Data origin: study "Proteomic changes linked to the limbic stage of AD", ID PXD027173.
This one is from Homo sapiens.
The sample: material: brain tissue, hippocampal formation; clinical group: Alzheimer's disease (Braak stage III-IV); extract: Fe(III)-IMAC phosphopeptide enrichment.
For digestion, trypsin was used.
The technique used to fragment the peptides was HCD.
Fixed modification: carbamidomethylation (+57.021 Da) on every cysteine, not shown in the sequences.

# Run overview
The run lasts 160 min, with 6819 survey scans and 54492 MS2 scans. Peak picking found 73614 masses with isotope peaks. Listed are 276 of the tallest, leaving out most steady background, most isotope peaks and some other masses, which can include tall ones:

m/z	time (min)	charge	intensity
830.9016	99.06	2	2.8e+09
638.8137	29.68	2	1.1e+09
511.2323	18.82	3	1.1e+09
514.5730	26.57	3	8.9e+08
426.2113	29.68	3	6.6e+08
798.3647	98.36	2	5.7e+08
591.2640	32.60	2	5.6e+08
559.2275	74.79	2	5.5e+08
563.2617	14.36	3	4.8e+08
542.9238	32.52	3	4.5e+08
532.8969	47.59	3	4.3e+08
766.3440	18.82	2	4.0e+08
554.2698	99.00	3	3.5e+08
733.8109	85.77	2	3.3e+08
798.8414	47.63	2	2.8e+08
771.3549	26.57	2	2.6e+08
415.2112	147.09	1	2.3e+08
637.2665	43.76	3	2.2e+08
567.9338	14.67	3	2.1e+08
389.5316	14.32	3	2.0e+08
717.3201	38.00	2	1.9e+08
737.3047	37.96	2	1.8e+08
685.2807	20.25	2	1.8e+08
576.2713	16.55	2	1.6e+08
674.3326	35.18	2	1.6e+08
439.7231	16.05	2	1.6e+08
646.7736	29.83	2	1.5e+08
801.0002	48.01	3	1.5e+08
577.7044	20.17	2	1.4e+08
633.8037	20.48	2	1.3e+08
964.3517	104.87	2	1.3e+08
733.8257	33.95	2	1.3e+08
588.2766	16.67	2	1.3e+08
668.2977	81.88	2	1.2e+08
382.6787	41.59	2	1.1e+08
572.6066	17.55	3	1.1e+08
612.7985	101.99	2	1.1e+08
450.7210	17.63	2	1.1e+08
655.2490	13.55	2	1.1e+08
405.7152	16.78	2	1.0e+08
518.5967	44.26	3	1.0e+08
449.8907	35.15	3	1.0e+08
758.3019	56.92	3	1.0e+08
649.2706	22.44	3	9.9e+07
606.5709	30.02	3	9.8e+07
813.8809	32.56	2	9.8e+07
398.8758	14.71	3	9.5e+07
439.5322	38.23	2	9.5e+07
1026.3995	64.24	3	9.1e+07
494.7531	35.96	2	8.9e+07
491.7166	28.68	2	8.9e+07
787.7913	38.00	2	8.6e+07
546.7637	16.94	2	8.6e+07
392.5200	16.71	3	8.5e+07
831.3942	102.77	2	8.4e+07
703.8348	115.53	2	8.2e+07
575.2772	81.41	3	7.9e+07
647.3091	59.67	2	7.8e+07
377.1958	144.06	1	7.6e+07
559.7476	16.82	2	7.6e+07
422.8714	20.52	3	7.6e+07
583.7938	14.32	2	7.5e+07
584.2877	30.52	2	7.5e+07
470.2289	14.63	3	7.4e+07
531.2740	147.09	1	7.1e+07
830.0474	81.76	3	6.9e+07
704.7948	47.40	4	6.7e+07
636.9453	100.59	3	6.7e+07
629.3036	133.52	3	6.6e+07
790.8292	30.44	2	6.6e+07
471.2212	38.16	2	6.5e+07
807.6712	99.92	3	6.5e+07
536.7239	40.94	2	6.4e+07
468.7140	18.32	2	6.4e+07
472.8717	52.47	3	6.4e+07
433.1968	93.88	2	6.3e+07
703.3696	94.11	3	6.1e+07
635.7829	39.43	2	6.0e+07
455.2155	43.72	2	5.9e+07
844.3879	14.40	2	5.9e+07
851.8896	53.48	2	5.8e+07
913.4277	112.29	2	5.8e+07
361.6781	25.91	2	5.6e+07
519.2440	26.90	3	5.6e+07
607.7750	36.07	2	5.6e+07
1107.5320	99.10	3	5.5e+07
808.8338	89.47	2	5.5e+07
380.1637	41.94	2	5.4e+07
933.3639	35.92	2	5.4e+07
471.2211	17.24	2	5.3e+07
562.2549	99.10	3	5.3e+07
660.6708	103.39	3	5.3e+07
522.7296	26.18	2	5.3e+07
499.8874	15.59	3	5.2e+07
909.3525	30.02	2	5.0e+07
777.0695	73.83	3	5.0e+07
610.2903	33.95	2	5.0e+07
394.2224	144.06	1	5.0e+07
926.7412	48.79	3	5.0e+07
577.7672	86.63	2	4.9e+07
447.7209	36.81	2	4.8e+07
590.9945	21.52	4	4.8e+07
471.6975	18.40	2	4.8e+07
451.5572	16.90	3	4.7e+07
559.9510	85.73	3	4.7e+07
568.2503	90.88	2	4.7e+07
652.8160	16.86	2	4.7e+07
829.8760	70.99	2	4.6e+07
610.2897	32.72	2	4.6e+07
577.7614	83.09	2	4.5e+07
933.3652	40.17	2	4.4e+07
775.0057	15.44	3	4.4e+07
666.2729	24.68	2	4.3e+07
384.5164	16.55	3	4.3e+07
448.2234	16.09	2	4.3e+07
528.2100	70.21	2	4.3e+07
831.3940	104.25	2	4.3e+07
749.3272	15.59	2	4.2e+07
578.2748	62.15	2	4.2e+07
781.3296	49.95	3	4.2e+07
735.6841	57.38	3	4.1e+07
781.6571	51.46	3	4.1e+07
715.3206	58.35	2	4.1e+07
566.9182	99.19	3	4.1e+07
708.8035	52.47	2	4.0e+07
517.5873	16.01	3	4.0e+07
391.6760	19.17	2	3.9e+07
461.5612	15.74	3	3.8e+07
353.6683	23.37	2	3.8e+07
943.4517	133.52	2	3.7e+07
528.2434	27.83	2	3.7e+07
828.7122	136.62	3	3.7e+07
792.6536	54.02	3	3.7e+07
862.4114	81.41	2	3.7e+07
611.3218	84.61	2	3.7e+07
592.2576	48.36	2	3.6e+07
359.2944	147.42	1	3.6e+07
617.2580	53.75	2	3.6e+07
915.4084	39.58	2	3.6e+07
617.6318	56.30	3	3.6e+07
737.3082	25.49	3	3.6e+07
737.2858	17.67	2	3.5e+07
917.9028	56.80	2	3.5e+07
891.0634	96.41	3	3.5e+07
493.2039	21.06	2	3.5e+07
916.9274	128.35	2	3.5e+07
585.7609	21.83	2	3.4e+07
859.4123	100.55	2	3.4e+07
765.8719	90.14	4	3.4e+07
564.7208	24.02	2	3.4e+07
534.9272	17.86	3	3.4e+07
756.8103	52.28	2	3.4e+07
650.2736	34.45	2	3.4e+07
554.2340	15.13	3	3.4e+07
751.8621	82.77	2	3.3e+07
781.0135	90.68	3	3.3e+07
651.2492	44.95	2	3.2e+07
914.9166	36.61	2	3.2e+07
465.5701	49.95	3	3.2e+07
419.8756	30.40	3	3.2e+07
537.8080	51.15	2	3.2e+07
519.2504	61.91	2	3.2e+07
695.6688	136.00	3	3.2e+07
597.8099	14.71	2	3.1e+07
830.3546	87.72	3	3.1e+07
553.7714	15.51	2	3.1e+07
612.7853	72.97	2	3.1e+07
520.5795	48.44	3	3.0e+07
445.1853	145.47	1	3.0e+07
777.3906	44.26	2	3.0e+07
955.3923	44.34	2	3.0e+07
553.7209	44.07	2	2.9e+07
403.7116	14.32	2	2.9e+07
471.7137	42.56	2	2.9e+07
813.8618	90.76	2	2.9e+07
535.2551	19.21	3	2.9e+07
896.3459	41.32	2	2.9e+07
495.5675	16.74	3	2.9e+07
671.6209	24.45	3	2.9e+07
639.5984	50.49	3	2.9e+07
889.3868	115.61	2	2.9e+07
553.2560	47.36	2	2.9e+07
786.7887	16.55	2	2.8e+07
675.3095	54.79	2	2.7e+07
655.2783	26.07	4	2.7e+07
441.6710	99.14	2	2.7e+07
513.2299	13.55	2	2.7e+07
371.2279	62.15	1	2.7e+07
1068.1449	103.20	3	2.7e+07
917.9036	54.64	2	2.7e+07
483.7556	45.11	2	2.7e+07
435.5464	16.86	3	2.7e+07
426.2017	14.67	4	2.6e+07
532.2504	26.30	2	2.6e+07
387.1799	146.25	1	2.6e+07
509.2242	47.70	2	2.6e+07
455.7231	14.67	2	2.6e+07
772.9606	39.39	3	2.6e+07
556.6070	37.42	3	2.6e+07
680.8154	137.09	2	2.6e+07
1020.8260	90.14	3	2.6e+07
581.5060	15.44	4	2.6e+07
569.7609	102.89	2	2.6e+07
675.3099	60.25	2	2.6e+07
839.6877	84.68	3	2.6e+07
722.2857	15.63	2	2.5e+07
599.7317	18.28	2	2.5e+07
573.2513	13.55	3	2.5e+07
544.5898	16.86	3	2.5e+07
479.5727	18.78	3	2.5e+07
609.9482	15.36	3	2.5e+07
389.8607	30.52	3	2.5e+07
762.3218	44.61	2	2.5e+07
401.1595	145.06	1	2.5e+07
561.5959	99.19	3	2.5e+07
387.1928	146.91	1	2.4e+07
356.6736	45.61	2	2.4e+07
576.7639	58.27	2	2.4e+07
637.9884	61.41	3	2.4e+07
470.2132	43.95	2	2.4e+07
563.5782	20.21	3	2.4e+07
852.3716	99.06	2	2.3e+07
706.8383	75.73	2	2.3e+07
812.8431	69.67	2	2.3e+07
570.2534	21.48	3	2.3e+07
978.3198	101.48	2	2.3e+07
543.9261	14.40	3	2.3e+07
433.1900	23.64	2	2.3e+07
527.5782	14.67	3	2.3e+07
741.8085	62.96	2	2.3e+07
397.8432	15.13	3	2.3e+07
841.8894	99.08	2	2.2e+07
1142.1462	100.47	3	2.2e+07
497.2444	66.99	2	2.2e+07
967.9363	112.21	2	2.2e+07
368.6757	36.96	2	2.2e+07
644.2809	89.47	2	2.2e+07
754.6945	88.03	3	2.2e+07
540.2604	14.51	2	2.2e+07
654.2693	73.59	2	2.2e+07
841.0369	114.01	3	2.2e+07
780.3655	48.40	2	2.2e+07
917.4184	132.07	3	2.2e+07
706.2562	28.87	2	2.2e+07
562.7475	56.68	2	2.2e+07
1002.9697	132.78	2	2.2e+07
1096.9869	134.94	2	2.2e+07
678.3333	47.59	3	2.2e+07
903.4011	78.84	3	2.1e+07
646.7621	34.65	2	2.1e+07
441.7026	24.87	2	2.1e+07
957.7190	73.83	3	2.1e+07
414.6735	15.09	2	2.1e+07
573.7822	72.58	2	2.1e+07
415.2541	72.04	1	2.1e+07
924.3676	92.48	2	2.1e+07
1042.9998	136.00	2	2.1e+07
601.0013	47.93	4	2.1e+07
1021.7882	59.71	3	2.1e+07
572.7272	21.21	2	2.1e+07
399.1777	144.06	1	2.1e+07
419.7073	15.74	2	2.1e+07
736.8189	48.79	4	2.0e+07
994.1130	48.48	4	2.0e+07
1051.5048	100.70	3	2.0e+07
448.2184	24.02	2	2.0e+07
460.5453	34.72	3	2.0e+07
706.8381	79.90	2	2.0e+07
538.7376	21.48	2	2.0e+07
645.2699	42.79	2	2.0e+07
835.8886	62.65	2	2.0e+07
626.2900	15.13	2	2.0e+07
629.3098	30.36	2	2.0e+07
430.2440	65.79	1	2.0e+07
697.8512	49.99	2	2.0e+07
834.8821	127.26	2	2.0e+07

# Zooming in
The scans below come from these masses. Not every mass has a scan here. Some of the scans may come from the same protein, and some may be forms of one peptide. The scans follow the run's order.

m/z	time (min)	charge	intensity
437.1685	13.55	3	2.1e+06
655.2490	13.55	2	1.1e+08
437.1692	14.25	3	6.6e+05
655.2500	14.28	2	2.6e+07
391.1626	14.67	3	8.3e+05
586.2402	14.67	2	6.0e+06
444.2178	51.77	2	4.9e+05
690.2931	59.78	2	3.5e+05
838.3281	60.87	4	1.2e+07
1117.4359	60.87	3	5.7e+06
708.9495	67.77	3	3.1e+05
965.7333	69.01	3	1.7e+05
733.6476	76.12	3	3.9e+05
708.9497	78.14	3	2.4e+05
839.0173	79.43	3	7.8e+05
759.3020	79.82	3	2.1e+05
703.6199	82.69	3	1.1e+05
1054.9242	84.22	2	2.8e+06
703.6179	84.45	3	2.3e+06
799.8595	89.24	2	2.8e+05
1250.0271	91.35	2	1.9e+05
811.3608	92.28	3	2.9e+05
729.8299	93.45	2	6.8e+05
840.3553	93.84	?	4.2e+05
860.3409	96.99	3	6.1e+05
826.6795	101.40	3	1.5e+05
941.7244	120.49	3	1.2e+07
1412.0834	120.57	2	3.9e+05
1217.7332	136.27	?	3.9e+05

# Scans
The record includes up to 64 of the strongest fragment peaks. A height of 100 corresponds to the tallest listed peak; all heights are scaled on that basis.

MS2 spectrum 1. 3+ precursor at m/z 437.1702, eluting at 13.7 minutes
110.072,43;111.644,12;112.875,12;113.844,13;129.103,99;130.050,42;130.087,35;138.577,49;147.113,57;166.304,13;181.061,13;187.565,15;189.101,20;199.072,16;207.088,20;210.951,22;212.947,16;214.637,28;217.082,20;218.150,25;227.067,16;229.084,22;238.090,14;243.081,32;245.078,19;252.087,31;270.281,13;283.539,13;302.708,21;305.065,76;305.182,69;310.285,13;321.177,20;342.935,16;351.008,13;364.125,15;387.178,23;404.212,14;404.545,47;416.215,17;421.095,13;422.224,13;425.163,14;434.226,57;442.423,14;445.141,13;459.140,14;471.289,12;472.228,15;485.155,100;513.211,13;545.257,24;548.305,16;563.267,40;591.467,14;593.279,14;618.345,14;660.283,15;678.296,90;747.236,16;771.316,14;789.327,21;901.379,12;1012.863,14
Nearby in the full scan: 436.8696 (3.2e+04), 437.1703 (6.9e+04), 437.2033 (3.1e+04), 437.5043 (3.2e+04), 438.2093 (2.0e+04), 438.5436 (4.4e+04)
Leading candidate: HS(+79.97)PTEDEESAK, 0.99
Matched peaks:
ion	m/z
H immonium	110.072
y1-H2O	129.103
y1-NH3	130.087
y1	147.113
int. ES-H2O	199.072
b2-H3PO4	207.088
int. ES	217.082
y2	218.150
int. ED-H2O	227.067
b4-H2O++	243.081
int. ED	245.078
b4++	252.087
b2	305.065
y3	305.182
y4-H2O	416.215
y4	434.226
b4-H2O	485.155
y5-H2O	545.257
y5	563.267
y6-H2O	660.283
y6	678.296
b6	747.236
y7-H2O	789.327

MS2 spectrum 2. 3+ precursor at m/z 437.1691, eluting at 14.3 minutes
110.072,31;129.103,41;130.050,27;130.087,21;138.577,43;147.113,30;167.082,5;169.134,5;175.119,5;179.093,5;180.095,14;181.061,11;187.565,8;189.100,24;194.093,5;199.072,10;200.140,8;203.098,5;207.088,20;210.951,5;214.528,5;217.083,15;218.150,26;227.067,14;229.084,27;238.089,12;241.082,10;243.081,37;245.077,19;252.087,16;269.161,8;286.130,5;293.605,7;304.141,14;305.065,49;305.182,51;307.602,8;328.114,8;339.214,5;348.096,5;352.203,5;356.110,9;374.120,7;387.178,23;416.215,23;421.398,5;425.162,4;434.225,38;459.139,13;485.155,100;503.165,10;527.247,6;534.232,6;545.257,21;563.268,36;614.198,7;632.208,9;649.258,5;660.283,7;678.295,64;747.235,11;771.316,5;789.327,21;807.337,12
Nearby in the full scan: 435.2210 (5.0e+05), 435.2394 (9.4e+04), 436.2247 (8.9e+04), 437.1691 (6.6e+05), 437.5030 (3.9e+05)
The same precursor as scan 1. Shared peaks include scan 1's b4++, b6, y1, y2, y3, y4, y5 and y6.
Leading candidate: HS(+79.97)PTEDEESAK, 0.99
Matched peaks:
ion	m/z
H immonium	110.072
y1-H2O	129.103
y1-NH3	130.087
y1	147.113
int. ES-H2O	199.072
y2-H2O	200.140
b4-H3PO4++	203.098
b2-H3PO4	207.088
int. ES	217.083
y2	218.150
int. ED-H2O	227.067
b4-H2O++	243.081
int. ED	245.077
b4++	252.087
b3-H3PO4	304.141
b2	305.065
y3	305.182
b5-H2O++	307.602
b6++	374.120
y4-H2O	416.215
y4	434.225
b4-H2O	485.155
b4	503.165
b5-H3PO4	534.232
y5-H2O	545.257
y5	563.268
b5-H2O	614.198
b5	632.208
b6-H3PO4	649.258
y6-H2O	660.283
y6	678.295
b6	747.235
y7-H2O	789.327
y7	807.337

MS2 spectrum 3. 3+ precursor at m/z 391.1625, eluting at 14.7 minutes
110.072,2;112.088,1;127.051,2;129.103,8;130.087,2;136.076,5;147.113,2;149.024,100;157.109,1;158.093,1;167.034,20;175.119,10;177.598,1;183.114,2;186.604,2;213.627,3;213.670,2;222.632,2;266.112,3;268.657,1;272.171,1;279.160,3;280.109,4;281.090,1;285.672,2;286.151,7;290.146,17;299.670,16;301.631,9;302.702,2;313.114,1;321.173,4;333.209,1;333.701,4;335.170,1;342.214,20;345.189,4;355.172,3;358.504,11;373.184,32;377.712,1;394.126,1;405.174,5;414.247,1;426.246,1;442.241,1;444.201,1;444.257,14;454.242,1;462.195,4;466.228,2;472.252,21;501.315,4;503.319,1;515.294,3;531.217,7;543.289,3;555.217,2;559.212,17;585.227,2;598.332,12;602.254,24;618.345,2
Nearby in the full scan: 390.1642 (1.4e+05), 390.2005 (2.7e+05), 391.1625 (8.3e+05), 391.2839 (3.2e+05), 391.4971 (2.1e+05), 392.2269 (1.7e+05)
Leading candidate: RESVAS(+79.97)GDDR, 0.99
Matched peaks:
ion	m/z
R-NH3 immonium	112.088
y1-H2O	157.109
y1-NH3	158.093
y1	175.119
y5-H3PO4++	266.112
b2	286.151
y2	290.146
y6-H3PO4++	301.631
b7-H3PO4++	335.170
a3	345.189
b3-H2O	355.172
precursor-H3PO4+++	358.504
b3	373.184
y3	405.174
a4	444.257
b4-H2O	454.242
y4	462.195
b4	472.252
a5	515.294
y5-H3PO4	531.217
b5	543.289
y6-H3PO4	602.254

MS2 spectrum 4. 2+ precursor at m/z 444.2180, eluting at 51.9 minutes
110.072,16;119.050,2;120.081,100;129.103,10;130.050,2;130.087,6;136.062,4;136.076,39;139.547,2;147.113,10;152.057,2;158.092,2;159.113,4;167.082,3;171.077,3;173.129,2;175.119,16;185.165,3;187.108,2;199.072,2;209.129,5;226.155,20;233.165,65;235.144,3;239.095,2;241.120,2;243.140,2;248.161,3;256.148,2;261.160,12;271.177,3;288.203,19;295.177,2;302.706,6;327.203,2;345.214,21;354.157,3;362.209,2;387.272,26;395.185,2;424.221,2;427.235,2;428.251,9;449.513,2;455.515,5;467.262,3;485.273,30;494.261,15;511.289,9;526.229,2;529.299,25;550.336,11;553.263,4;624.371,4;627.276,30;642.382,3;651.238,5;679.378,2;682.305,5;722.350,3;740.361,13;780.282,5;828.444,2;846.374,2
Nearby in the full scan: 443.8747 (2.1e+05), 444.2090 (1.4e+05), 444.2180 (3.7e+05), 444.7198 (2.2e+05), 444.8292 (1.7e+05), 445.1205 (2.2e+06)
Leading candidate: FLTT(+79.97)PTK, 0.99
Matched peaks:
ion	m/z
F immonium	120.081
y1-H2O	129.103
y1-NH3	130.087
y1	147.113
a2	233.165
y2	248.161
b2	261.160
y3-H2O	327.203
y3	345.214
b3	362.209
y4-H3PO4	428.251
y4	526.229
y5-H3PO4	529.299
y5	627.276
y6-H3PO4	642.382
y6-H2O	722.350
y6	740.361

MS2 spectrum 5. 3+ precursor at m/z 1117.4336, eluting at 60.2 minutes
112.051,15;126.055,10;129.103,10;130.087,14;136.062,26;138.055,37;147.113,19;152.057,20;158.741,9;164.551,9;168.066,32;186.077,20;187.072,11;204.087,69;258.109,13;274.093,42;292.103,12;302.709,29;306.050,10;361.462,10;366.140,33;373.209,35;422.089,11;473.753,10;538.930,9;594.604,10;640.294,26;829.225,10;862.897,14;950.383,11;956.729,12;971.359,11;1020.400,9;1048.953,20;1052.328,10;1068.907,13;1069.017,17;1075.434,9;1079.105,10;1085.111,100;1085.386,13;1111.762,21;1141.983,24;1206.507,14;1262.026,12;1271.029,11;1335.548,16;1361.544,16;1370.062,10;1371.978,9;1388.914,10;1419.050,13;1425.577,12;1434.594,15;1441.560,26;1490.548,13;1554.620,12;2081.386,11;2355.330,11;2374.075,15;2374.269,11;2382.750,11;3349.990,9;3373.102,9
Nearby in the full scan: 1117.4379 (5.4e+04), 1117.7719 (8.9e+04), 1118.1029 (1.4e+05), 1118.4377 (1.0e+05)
Leading candidate: GEAEQS(+79.97)EEEADEEDKAEDAREEEYEPEK, 0.60; other, 0.40
Matched peaks:
ion	m/z
y1-H2O	129.103
y1-NH3	130.087
y1	147.113
b2	187.072
b3	258.109
y3	373.209
y10++	640.294
b9-H3PO4	971.359
precursor-NH3+++	1111.762
y21-NH3++	1262.026

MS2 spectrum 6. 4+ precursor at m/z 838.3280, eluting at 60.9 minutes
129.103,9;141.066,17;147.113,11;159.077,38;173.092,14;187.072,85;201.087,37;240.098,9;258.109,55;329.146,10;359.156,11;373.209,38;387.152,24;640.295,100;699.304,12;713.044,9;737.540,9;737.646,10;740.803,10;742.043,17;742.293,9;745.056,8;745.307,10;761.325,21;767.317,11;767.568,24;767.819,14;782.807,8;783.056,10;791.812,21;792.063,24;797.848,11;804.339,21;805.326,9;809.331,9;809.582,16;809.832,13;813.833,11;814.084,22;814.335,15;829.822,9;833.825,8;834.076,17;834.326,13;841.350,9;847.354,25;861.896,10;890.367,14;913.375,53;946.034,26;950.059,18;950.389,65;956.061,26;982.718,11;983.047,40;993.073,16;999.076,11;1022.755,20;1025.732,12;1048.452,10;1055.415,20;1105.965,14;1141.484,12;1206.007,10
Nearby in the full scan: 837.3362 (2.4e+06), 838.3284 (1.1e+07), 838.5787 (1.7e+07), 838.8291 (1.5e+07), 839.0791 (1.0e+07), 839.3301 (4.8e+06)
Leading candidate: GEAEQS(+79.97)EEEADEEDKAEDAREEEYEPEK, 0.99
Matched peaks:
ion	m/z
y1-H2O	129.103
y1	147.113
a2	159.077
int. EA-CO	173.092
b2	187.072
int. EA	201.087
b3-H2O	240.098
b3	258.109
int. AEQ	329.146
a4	359.156
y3	373.209
b4	387.152
y10++	640.295
y17+++	699.304
y18+++	737.646
y19+++	761.325
y26++++	791.812
y26++++ isotope	792.063
y13++	797.848
y20+++	804.339
precursor-H3PO4++++	813.833
precursor-H3PO4++++ isotope	814.084
precursor-H3PO4++++ 2nd isotope	814.335
b15-H3PO4++	829.822
precursor-H2O++++	833.825
precursor-NH3++++	834.076
precursor-NH3++++ isotope	834.326
y21+++	847.354
y14++	861.896
y22+++	890.367
y23+++	946.034
y17++	1048.452
y26+++	1055.415
y18++	1105.965
y19++	1141.484
y20++	1206.007

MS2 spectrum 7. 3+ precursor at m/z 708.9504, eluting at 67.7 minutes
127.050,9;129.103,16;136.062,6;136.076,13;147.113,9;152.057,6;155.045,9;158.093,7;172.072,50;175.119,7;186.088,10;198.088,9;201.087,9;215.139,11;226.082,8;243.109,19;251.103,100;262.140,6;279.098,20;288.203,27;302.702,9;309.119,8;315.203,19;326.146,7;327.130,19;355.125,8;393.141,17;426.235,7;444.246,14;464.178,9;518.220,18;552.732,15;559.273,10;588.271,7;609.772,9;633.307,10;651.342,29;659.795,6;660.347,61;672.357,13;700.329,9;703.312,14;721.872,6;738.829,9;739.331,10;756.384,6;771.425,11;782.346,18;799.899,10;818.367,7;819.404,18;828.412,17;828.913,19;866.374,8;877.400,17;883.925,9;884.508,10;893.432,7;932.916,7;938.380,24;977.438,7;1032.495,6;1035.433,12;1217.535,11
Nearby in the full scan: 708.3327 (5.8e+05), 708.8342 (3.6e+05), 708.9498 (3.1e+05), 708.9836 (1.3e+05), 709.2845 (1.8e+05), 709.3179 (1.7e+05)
Leading candidate: DYNASASTIS(+79.97)PPSSM(+15.99)EEDK, 0.98
Matched peaks:
ion	m/z
y1-H2O	129.103
Y immonium	136.076
y1	147.113
a2	251.103
y2	262.140
b2	279.098
b3	393.141
b4	464.178
y9++	518.220
y10-H3PO4++	552.732
y12-H3PO4++	659.795
y13-H3PO4++	703.312
y14-H3PO4++	738.829
y14-H3PO4++ isotope	739.331
y15-H3PO4++	782.346
y8	938.380
y9	1035.433
y11-H3PO4	1217.535

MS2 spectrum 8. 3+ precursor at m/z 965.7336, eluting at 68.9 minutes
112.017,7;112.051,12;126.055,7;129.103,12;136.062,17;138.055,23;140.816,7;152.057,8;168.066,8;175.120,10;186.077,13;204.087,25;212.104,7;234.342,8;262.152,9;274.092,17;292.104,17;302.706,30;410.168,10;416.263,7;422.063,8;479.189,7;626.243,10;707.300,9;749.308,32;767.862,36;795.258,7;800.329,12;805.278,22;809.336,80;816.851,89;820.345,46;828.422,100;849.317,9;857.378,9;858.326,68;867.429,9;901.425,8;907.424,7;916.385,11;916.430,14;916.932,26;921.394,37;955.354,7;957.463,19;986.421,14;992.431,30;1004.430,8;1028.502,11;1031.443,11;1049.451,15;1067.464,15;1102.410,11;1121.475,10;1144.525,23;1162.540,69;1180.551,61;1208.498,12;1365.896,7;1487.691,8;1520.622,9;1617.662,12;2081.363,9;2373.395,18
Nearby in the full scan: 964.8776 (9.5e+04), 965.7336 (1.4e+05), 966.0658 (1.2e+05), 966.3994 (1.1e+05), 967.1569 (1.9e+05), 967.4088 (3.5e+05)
Leading candidate: EPASSIHDETLPGGS(+79.97)ESEATASDEENR, 0.85; EPASSIHDETLPGGSES(+79.97)EATASDEENR, 0.05
Positional isomers that this scan does not fully resolve.
Matched peaks (top candidate):
ion	m/z
y1	175.120
int. PGG	212.104
y6	749.308
y16-H3PO4++	809.336
y7	820.345
y16-H2O++	849.317
y16++	858.326
y8	921.394
y9	992.431
b10-H2O	1049.451
b10	1067.464
y10	1121.475
b11-H2O	1162.540
b11	1180.551
y11	1208.498
y15-H3PO4	1520.622
y16-H3PO4	1617.662

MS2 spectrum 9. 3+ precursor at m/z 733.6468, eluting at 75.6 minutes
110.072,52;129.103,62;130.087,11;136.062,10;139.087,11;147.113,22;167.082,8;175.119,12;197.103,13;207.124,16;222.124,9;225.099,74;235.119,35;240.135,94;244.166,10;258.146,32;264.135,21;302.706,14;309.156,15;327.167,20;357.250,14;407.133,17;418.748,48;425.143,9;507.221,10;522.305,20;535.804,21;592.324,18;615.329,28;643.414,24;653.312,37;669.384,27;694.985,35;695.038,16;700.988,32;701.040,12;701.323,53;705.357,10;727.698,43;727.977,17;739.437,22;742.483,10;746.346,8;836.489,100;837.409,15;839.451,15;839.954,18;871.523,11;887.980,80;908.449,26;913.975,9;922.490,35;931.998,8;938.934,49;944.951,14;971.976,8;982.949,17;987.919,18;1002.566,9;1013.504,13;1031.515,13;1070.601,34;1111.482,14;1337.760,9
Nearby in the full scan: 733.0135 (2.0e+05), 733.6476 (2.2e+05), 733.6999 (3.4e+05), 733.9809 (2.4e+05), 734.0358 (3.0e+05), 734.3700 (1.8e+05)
Leading candidate: HSPTEDEES(+79.97)AKAEADAYIR, 0.70; HSPT(+79.97)EDEESAKAEADAYIR, 0.15
Positional isomers that this scan does not fully resolve.
Matched peaks (top candidate):
ion	m/z
H immonium	110.072
y1	175.119
a2	197.103
b2	225.099
y4	522.305
precursor-H3PO4+++	700.988
precursor-H3PO4+++ isotope	701.323
precursor-NH3+++	727.977
y7	837.409
y8	908.449
y17-H3PO4++	938.934
y17++	987.919

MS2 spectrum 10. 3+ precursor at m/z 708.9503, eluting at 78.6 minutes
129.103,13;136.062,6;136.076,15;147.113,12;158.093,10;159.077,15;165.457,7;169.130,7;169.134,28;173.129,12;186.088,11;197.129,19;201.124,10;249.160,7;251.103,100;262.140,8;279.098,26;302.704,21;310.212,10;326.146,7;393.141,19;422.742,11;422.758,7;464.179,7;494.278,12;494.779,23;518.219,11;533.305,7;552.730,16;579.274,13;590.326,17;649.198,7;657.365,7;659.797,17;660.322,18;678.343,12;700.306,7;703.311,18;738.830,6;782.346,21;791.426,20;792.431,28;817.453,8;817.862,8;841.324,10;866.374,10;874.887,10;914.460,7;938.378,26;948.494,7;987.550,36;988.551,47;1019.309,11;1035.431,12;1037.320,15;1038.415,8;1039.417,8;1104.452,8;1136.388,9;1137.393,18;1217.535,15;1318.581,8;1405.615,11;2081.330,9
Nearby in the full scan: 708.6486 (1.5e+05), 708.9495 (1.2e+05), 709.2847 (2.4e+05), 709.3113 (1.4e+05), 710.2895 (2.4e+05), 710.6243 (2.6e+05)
The same precursor as scan 7, but 11 min later. Recurring here: that scan's b2, b3, b4, y1, y2, y8, y9 and y9++.
Leading candidate: DYNASASTIS(+79.97)PPSSM(+15.99)EEDK, 0.99
Matched peaks:
ion	m/z
y1-H2O	129.103
Y immonium	136.076
y1	147.113
int. NA-CO	158.093
int. AS	159.077
int. NA	186.088
a2	251.103
y2	262.140
b2	279.098
b3	393.141
b4	464.179
y9++	518.219
y10-H3PO4++	552.730
y12-H3PO4++	659.797
y13-H3PO4++	703.311
y14-H3PO4++	738.830
y15-H3PO4++	782.346
y16-H3PO4++	817.862
y7	841.324
y17-H3PO4++	874.887
y8	938.378
y9	1035.431
y10-H3PO4	1104.452
y11-H3PO4	1217.535
y12-H3PO4	1318.581
y13-H3PO4	1405.615

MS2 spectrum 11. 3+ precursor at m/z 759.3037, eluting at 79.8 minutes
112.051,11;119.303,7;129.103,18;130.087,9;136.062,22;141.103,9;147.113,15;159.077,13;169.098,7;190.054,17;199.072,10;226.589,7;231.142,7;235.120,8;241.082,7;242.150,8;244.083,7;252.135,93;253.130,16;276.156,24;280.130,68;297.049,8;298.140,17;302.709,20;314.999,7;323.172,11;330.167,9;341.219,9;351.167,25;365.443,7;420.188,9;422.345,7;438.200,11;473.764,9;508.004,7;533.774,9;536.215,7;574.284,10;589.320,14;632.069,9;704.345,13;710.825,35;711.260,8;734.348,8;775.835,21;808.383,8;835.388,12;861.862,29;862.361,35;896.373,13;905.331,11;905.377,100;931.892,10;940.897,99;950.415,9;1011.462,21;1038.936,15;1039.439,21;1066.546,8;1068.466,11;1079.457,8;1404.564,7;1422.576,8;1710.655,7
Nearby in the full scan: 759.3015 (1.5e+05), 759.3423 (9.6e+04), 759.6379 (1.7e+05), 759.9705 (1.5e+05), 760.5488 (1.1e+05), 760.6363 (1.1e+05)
Leading candidate: ES(+79.97)VASGDDRAEEDMDEAIEK, 0.98
Matched peaks:
ion	m/z
y1-H2O	129.103
y1-NH3	130.087
y1	147.113
b2-H3PO4	199.072
y2	276.156
b2	297.049
b3-H3PO4	298.140
y5	589.320
y6	704.345
y13++	775.835
y7	835.388
y15++	861.862
y15++ isotope	862.361
y16-H2O++	896.373
y16++	905.377
y17-H2O++	931.892
y17++	940.897
y8	950.415
y9	1079.457

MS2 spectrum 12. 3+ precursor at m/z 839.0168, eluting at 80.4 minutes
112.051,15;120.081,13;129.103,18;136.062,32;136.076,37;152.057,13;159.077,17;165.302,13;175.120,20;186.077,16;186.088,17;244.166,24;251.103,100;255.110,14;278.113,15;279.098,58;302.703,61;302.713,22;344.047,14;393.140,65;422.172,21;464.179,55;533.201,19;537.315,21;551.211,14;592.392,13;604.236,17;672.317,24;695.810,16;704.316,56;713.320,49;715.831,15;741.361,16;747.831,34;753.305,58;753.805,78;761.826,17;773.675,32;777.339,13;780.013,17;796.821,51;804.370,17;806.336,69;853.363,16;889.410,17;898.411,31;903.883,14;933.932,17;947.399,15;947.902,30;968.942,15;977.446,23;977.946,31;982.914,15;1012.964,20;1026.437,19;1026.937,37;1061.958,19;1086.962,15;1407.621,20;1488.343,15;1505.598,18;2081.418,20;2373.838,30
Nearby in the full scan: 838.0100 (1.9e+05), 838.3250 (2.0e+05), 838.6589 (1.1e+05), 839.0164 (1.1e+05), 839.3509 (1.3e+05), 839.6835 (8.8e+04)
Against scan 7, the neutral mass is about 390.20 Da heavier. Shared peaks include scan 7's b2, b3 and b4. Moved by the same mass: scan 7's y1 to 537.315 (y4 here).
Leading candidate: DYNASASTISPPSS(+79.97)M(+15.99)EEDKFSR, 0.50; DYNASASTISPPS(+79.97)SM(+15.99)EEDKFSR, 0.45
Positional isomers that this scan does not fully resolve.
Matched peaks (top candidate):
ion	m/z
F immonium	120.081
Y immonium	136.076
int. AS	159.077
y1	175.120
int. NA	186.088
a2	251.103
int. YN	278.113
b2	279.098
b3	393.140
b4	464.179
b5-H2O	533.201
y4	537.315
b5	551.211
b6-H2O	604.236
y12-H3PO4++	704.316
y13-H3PO4++	747.831
y12++	753.305
y12++ isotope	753.805
y13++	796.821
y14-H3PO4++	804.370
y14++	853.363
y16-H3PO4++	898.411
y15++	903.883
y17-H3PO4++	933.932
y16++	947.399
y16++ isotope	947.902
y18-H3PO4++	977.446
y18-H3PO4++ isotope	977.946
y17++	982.914
y19-H3PO4++	1012.964
y18++	1026.437
y18++ isotope	1026.937
y19++	1061.958
y12-H3PO4	1407.621
y12	1505.598

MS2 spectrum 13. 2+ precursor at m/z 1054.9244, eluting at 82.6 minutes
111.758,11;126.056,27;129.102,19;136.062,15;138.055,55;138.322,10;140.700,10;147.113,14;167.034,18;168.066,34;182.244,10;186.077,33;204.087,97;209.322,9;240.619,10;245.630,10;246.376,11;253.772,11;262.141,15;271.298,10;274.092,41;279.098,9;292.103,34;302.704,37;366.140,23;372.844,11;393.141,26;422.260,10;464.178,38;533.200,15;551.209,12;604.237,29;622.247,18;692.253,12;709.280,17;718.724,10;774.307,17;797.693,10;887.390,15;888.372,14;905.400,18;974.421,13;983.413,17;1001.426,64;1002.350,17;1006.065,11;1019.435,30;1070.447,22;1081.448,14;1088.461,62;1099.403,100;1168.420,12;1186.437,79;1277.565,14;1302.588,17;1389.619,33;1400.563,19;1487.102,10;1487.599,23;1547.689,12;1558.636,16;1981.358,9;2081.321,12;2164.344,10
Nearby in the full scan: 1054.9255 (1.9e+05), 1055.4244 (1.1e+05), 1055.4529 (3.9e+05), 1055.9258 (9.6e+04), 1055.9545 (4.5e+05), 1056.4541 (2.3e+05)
Relative to scan 10, the neutral mass is about 15.99 Da lighter. Shared peaks include that scan's b2, b3, b4, y1 and y2.
Leading candidate: DYNASASTISPPSS(+79.97)MEEDK, 0.80; DYNASASTISPPS(+79.97)SMEEDK, 0.20
Positional isomers that this scan does not fully resolve.
Matched peaks (top candidate):
ion	m/z
y1-H2O	129.102
y1	147.113
y2	262.141
b2	279.098
b3	393.141
b4	464.178
b5-H2O	533.200
b5	551.209
b6-H2O	604.237
b6	622.247
b7-NH3	692.253
b7	709.280
b9-H2O	905.400
y9-H3PO4	1001.426
y8	1002.350
y10-H3PO4	1088.461
y9	1099.403
y10-H2O	1168.420
y10	1186.437
y12-H3PO4	1302.588
y13-H3PO4	1389.619
y12	1400.563
y13	1487.599
y15-H3PO4	1547.689
y14	1558.636

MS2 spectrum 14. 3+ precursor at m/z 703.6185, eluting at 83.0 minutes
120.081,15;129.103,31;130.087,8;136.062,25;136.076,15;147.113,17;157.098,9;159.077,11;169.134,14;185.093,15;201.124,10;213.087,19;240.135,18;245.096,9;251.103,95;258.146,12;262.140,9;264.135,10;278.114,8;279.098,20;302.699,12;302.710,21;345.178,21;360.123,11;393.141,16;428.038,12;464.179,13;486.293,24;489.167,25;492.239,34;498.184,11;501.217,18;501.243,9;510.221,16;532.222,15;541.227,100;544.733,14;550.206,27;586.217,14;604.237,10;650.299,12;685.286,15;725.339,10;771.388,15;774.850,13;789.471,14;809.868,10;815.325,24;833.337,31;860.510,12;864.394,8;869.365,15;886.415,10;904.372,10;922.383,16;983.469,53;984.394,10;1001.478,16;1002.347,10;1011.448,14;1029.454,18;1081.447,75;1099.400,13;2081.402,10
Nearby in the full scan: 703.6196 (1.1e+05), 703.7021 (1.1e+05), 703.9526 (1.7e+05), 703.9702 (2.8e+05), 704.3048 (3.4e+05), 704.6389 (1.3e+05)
Against scan 10, the neutral mass is about 16.00 Da lighter. Recurring here: that scan's b2, b3, b4, y1 and y2.
Leading candidate: DYNASASTISPPSS(+79.97)MEEDK, 0.55; DYNASASTISPPS(+79.97)SMEEDK, 0.35; other, 0.10
Positional isomers that this scan does not fully resolve.
Matched peaks (top candidate):
ion	m/z
y1-H2O	129.103
y1-NH3	130.087
Y immonium	136.076
y1	147.113
a2	251.103
y2	262.140
b2	279.098
b3	393.141
b4	464.179
y9-H3PO4++	501.217
y10-H3PO4++	544.733
y9++	550.206
b6-H2O	604.237
y16-H3PO4++	809.868
y8-H3PO4	904.372
y8	1002.347
y9	1099.400

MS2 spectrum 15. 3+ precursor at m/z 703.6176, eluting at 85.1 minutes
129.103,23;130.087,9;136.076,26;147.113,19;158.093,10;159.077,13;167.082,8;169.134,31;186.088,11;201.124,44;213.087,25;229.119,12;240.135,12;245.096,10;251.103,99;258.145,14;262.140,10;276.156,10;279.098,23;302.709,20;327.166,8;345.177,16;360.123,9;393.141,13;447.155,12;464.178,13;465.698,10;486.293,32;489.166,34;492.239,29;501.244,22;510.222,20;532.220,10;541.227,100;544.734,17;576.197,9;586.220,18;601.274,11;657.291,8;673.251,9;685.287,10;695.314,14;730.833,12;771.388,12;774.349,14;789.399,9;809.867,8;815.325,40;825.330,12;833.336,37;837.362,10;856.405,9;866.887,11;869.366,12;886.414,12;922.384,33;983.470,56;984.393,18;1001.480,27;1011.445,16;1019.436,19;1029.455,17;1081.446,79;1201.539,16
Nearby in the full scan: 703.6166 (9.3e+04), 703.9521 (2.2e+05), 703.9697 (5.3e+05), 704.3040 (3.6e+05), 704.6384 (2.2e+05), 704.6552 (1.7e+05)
Compared with scan 10, this peptide measures about 16.00 Da lighter. Recurring here: scan 10's b2, b3, b4, y1 and y2. Shifted by that mass, divided by the ion's charge: that scan's y7 to 825.330, y8 to 922.384, y9 to 1019.436, y9++ to 510.222.
Leading candidate: DYNASASTIS(+79.97)PPSSMEEDK, 0.99
Matched peaks:
ion	m/z
y1-H2O	129.103
y1-NH3	130.087
Y immonium	136.076
y1	147.113
a2	251.103
y2	262.140
b2	279.098
b3	393.141
b4-NH3	447.155
b4	464.178
y9++	510.222
y10-H3PO4++	544.734
y11-H3PO4++	601.274
y13-H3PO4++	695.314
y14-H3PO4++	730.833
y15-H3PO4++	774.349
y16-H3PO4++	809.867
y7	825.330
y17-H3PO4++	866.887
y8	922.384
y9	1019.436
y11-H3PO4	1201.539

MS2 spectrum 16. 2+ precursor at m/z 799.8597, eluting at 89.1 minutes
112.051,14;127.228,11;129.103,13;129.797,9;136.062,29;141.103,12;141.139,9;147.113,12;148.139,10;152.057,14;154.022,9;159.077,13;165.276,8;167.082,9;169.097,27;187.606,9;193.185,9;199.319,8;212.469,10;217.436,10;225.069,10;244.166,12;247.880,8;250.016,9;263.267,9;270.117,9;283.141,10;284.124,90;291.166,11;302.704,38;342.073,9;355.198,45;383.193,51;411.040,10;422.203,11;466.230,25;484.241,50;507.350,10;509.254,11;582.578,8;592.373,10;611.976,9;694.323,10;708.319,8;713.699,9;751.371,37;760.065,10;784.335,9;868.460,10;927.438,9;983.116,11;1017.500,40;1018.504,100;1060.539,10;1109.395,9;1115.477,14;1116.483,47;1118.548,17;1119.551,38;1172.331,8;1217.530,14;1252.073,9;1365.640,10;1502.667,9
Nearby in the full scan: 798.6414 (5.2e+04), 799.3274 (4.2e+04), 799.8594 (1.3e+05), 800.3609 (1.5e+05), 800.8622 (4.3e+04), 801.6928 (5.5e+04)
Leading candidate: PADVTPLNGFS(+79.97)EGSK, 0.75; PADVTPLNGFSEGS(+79.97)K, 0.15
Positional isomers that this scan does not fully resolve.
Matched peaks (top candidate):
ion	m/z
y1-H2O	129.103
a2	141.103
y1	147.113
b2	169.097
b3	284.124
y3	291.166
a4	355.198
b4	383.193
b5-H2O	466.230
b5	484.241
y10-H3PO4++	509.254
y10-H3PO4	1017.500
y10	1115.477
y11-H3PO4	1118.548

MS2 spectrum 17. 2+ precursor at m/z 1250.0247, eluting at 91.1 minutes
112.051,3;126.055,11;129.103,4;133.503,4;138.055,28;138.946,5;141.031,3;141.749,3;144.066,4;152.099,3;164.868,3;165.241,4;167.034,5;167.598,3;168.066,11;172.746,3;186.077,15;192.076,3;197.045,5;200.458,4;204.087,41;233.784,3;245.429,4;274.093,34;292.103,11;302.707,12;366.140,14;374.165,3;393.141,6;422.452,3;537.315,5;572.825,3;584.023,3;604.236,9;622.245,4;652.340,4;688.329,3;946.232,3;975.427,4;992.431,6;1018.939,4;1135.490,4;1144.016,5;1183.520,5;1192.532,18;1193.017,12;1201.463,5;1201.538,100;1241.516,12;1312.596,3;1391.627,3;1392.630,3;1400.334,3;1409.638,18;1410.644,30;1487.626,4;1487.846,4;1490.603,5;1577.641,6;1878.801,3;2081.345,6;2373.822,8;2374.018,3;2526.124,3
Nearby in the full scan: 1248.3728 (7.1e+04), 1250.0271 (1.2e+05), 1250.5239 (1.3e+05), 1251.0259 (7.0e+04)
Compared with scan 15, the neutral mass is about 390.20 Da heavier. Recurring here: that scan's b3. Shifted by that mass: that scan's y1 to 537.315 (y4 here), y2 to 652.340 (y5 here), y8 to 1312.596 (y11 here), y9 to 1409.638 (y12 here).
Leading candidate: DYNASASTIS(+79.97)PPSSMEEDKFSR, 0.75; DYNASAST(+79.97)ISPPSSMEEDKFSR, 0.05; DYNASAS(+79.97)TISPPSSMEEDKFSR, 0.05
Positional isomers that this scan does not fully resolve.
Matched peaks (top candidate):
ion	m/z
b3	393.141
y4	537.315
b6-H2O	604.236
b6	622.245
y5	652.340
b10-H3PO4	992.431
y21-H2O++	1183.520
y21++	1192.532
precursor-NH3++	1241.516
y11	1312.596
y12-H2O	1391.627
y12-NH3	1392.630
y12	1409.638
y12 isotope	1410.644

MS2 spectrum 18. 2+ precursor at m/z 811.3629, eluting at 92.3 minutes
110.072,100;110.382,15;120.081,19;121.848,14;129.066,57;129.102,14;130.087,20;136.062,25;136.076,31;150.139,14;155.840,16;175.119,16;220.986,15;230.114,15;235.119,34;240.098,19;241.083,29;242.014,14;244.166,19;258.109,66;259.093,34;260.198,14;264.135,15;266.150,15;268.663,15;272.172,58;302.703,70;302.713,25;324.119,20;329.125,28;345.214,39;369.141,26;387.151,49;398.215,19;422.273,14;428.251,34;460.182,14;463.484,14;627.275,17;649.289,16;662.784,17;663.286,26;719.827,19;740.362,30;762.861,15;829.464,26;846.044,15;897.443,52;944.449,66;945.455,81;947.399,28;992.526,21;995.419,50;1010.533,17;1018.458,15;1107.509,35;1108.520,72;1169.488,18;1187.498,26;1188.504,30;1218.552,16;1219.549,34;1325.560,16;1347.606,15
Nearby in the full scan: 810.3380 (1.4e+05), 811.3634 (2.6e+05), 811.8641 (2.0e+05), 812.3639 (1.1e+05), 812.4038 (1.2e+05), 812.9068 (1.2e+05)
Against scan 4, this peptide measures about 734.29 Da heavier. The peaks in common include scan 4's y3, y5 and y6.
Leading candidate: GAEEQYGFLTT(+79.97)PTK, 0.95
Matched peaks:
ion	m/z
F immonium	120.081
b2	129.066
y1-H2O	129.102
y1-NH3	130.087
Y immonium	136.076
a3	230.114
b3-H2O	240.098
b3	258.109
y3	345.214
b4-H2O	369.141
b4	387.151
y4-H3PO4	428.251
y5	627.275
y6	740.362
y8	944.449
y9	1107.509
y10-NH3	1218.552

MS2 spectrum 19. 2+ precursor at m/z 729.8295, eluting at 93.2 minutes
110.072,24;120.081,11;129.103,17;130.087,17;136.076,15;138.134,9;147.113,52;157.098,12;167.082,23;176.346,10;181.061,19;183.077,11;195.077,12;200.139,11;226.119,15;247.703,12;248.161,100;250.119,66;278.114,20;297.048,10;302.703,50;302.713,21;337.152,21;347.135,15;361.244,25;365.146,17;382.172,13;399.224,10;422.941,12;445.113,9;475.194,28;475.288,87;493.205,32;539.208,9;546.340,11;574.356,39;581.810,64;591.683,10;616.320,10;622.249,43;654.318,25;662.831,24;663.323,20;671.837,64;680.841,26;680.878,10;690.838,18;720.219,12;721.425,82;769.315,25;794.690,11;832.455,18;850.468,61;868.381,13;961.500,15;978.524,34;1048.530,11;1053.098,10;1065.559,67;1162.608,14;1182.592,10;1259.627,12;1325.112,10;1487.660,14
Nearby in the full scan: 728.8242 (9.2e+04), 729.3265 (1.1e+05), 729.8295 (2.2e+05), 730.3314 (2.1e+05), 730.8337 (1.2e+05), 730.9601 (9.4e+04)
Leading candidate: ES(+79.97)PSQEFVNITK, 0.99
Matched peaks:
ion	m/z
F immonium	120.081
y1-H2O	129.103
y1-NH3	130.087
y1	147.113
y2	248.161
b2	297.048
y3	361.244
y4	475.288
y5	574.356
y10++	581.810
y11-H3PO4++	616.320
precursor-H3PO4++	680.841
b6-H2O	720.219
y6	721.425
y7-H2O	832.455
y7	850.468
y8-NH3	961.500
y8	978.524
y9-NH3	1048.530
y9	1065.559
y10	1162.608

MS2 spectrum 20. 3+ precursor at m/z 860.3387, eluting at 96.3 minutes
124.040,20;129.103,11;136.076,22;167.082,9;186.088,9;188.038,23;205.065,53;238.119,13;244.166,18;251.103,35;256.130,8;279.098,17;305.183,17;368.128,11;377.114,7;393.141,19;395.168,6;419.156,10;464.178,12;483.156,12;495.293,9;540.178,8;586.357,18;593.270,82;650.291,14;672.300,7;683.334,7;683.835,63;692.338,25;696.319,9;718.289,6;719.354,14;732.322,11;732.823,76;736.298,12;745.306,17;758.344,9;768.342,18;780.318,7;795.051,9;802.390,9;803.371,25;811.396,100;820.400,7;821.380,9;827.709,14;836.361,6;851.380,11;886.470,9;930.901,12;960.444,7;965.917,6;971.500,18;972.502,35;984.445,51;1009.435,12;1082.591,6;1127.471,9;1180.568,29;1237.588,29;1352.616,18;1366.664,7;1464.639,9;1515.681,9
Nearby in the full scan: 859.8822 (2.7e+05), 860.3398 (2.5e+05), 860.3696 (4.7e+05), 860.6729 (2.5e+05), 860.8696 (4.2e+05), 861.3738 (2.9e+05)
Leading candidate: DYNASASTIS(+79.97)PPSS(+79.97)MEEDKFSR, 0.35; DYNASASTIS(+79.97)PPS(+79.97)SMEEDKFSR, 0.25; DYNASASTIS(+79.97)PPSSMEEDKFS(+79.97)R, 0.20; other, 0.20
Positional isomers that this scan does not fully resolve.
Matched peaks (top candidate):
ion	m/z
Y immonium	136.076
a2	251.103
b2	279.098
b3	393.141
b4	464.178
y12-H3PO4++	696.319
y12-H2O++	736.298
y12++	745.306
y14-H3PO4++	836.361
y17-H3PO4++	965.917
y18-H3PO4++	1009.435

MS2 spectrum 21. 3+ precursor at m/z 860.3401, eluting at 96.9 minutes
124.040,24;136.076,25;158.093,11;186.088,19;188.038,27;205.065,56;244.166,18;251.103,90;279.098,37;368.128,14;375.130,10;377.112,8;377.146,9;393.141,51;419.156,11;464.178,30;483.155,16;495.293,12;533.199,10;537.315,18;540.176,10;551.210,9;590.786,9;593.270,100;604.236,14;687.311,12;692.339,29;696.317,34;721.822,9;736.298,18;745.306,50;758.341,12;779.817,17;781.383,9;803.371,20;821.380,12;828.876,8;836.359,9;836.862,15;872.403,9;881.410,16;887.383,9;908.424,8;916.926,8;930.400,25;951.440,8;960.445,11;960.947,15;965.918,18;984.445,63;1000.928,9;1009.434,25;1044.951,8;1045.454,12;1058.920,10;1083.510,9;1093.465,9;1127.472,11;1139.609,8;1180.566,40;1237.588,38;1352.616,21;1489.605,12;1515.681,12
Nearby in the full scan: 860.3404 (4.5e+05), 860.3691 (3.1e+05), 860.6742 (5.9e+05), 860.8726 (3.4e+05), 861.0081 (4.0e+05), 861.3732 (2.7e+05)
Against scan 15, this peptide measures about 470.17 Da heavier. The peaks in common include scan 15's b2, b3 and b4. Shifted by that mass, divided by the ion's charge: scan 15's y9 to 1489.605 (y12 here), y9++ to 745.306 (y12++ here).
Leading candidate: DYNASASTIS(+79.97)PPSS(+79.97)MEEDKFSR, 0.55; DYNASASTIS(+79.97)PPS(+79.97)SMEEDKFSR, 0.35
Positional isomers that this scan does not fully resolve.
Matched peaks (top candidate):
ion	m/z
Y immonium	136.076
y1-NH3	158.093
int. NA	186.088
a2	251.103
b2	279.098
b3-H2O	375.130
b3	393.141
b4	464.178
b5-H2O	533.199
y4	537.315
b5	551.210
b6-H2O	604.236
y12-H3PO4++	696.317
y12-H2O++	736.298
y12++	745.306
y13-H3PO4++	779.817
y6	781.383
y14-H3PO4++	836.359
y14-H3PO4++ isotope	836.862
y16-H3PO4++	930.400
y17-H3PO4++	965.918
y18-H3PO4++	1009.434
y19-H3PO4++	1044.951
y19-H3PO4++ isotope	1045.454
y12	1489.605

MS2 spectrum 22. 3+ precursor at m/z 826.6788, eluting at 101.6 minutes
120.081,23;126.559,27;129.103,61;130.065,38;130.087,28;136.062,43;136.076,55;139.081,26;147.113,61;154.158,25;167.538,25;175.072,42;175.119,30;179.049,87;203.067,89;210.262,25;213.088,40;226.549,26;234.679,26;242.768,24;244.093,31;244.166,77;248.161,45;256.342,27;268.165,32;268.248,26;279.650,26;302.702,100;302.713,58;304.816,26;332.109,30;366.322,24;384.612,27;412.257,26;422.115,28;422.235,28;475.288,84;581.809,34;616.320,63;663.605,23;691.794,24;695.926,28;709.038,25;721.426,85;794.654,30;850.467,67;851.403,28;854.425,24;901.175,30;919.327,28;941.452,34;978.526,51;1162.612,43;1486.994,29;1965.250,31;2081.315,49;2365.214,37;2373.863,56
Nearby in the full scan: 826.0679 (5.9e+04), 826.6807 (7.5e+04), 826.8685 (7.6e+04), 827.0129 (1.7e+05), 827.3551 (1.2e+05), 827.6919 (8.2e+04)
Relative to scan 19, the neutral mass is about 1019.37 Da heavier. The peaks in common include that scan's y1, y2, y4, y6, y7, y8, y10 and y10++.
Leading candidate: SDETNNEETES(+79.97)PSQEFVNITK, 0.95
Matched peaks:
ion	m/z
F immonium	120.081
y1-H2O	129.103
y1-NH3	130.087
y1	147.113
a2	175.072
b2	203.067
y2	248.161
b3	332.109
y4	475.288
y10++	581.809
y11-H3PO4++	616.320
y6	721.426
y7	850.467
b8	919.327
y8	978.526
y10	1162.612

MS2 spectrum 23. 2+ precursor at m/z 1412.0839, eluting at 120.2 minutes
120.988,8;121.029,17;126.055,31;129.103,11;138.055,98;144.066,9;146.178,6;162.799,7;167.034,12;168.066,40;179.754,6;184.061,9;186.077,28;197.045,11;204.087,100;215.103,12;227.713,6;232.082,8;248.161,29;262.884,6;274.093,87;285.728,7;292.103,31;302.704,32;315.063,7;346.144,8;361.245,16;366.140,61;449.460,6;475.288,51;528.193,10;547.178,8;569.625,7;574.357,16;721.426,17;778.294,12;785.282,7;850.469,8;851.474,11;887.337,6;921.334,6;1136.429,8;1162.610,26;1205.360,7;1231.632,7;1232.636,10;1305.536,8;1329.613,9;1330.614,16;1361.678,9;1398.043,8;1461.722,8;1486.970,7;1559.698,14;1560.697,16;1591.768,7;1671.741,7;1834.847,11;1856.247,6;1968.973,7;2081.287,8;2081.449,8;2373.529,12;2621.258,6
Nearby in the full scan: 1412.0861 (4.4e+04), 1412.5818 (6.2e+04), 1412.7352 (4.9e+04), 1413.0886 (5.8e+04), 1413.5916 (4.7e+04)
Against scan 22, this peptide measures about 345.14 Da heavier. Recurring here: scan 22's y2, y4, y6, y7 and y10.
Leading candidate: DVMSDETNNEETES(+79.97)PSQEFVNITK, 0.98
Matched peaks:
ion	m/z
y1-H2O	129.103
b2	215.103
y2	248.161
b3	346.144
y3	361.245
y4	475.288
y5	574.357
y6	721.426
b7	778.294
y7	850.469
y10	1162.610
y11-H3PO4	1231.632
y11-H3PO4 isotope	1232.636
y11	1329.613
y13-H3PO4	1461.722
y13	1559.698
y13 isotope	1560.697

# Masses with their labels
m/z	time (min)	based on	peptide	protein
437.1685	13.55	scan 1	HS(+79.97)PTEDEESAK	MAP1B
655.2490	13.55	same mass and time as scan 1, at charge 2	HS(+79.97)PTEDEESAK	MAP1B
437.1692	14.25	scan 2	HS(+79.97)PTEDEESAK	MAP1B
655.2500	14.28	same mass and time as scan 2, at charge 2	HS(+79.97)PTEDEESAK	MAP1B
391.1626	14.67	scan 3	RESVAS(+79.97)GDDR	MAP1B
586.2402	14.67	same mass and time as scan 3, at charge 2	RESVAS(+79.97)GDDR	MAP1B
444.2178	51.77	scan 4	FLTT(+79.97)PTK	MAP1B
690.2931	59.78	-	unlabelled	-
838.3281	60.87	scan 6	GEAEQS(+79.97)EEEADEEDKAEDAREEEYEPEK	MAP1B
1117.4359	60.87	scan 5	GEAEQS(+79.97)EEEADEEDKAEDAREEEYEPEK (uncertain)	MAP1B, if the peptide is right
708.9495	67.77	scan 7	DYNASASTIS(+79.97)PPSSM(+15.99)EEDK	MAP1B
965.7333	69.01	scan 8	EPASSIHDETLPGGS(+79.97)ESEATASDEENR (site uncertain)	MAP1B
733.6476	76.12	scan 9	HSPTEDEES(+79.97)AKAEADAYIR (site uncertain)	MAP1B
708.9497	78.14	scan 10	DYNASASTIS(+79.97)PPSSM(+15.99)EEDK	MAP1B
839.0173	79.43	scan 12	DYNASASTISPPSS(+79.97)M(+15.99)EEDKFSR (site uncertain)	MAP1B
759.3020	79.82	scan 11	ES(+79.97)VASGDDRAEEDMDEAIEK	MAP1B
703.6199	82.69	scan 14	DYNASASTISPPSS(+79.97)MEEDK (site uncertain)	MAP1B
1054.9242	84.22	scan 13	DYNASASTISPPSS(+79.97)MEEDK (site uncertain)	MAP1B
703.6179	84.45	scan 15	DYNASASTIS(+79.97)PPSSMEEDK	MAP1B
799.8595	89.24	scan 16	PADVTPLNGFS(+79.97)EGSK (site uncertain)	MAP1B
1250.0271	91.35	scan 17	DYNASASTIS(+79.97)PPSSMEEDKFSR (site uncertain)	MAP1B
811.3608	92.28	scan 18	GAEEQYGFLTT(+79.97)PTK	MAP1B
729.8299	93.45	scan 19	ES(+79.97)PSQEFVNITK	MAP1B
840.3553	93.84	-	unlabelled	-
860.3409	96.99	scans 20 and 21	DYNASASTIS(+79.97)PPSS(+79.97)MEEDKFSR (site uncertain)	MAP1B
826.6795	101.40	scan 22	SDETNNEETES(+79.97)PSQEFVNITK	MAP1B
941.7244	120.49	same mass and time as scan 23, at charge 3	DVMSDETNNEETES(+79.97)PSQEFVNITK	MAP1B
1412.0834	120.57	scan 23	DVMSDETNNEETES(+79.97)PSQEFVNITK	MAP1B
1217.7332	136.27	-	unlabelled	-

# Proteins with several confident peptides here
- Scans 1, 2, 3, 4, 6, 7, 8, 9, 10, 11, 12, 13, 14, 15, 16, 17, 18, 19, 20, 21, 22 and 23: 14 peptides of Microtubule-associated protein 1B (MAP1B, P46821). These scans cover residues 969-987, 990-1038, 1057-1070, 1080-1106, 1141-1164, 1177-1191 and 1199-1220 of its 2468 residues. Scan 5 may belong here too.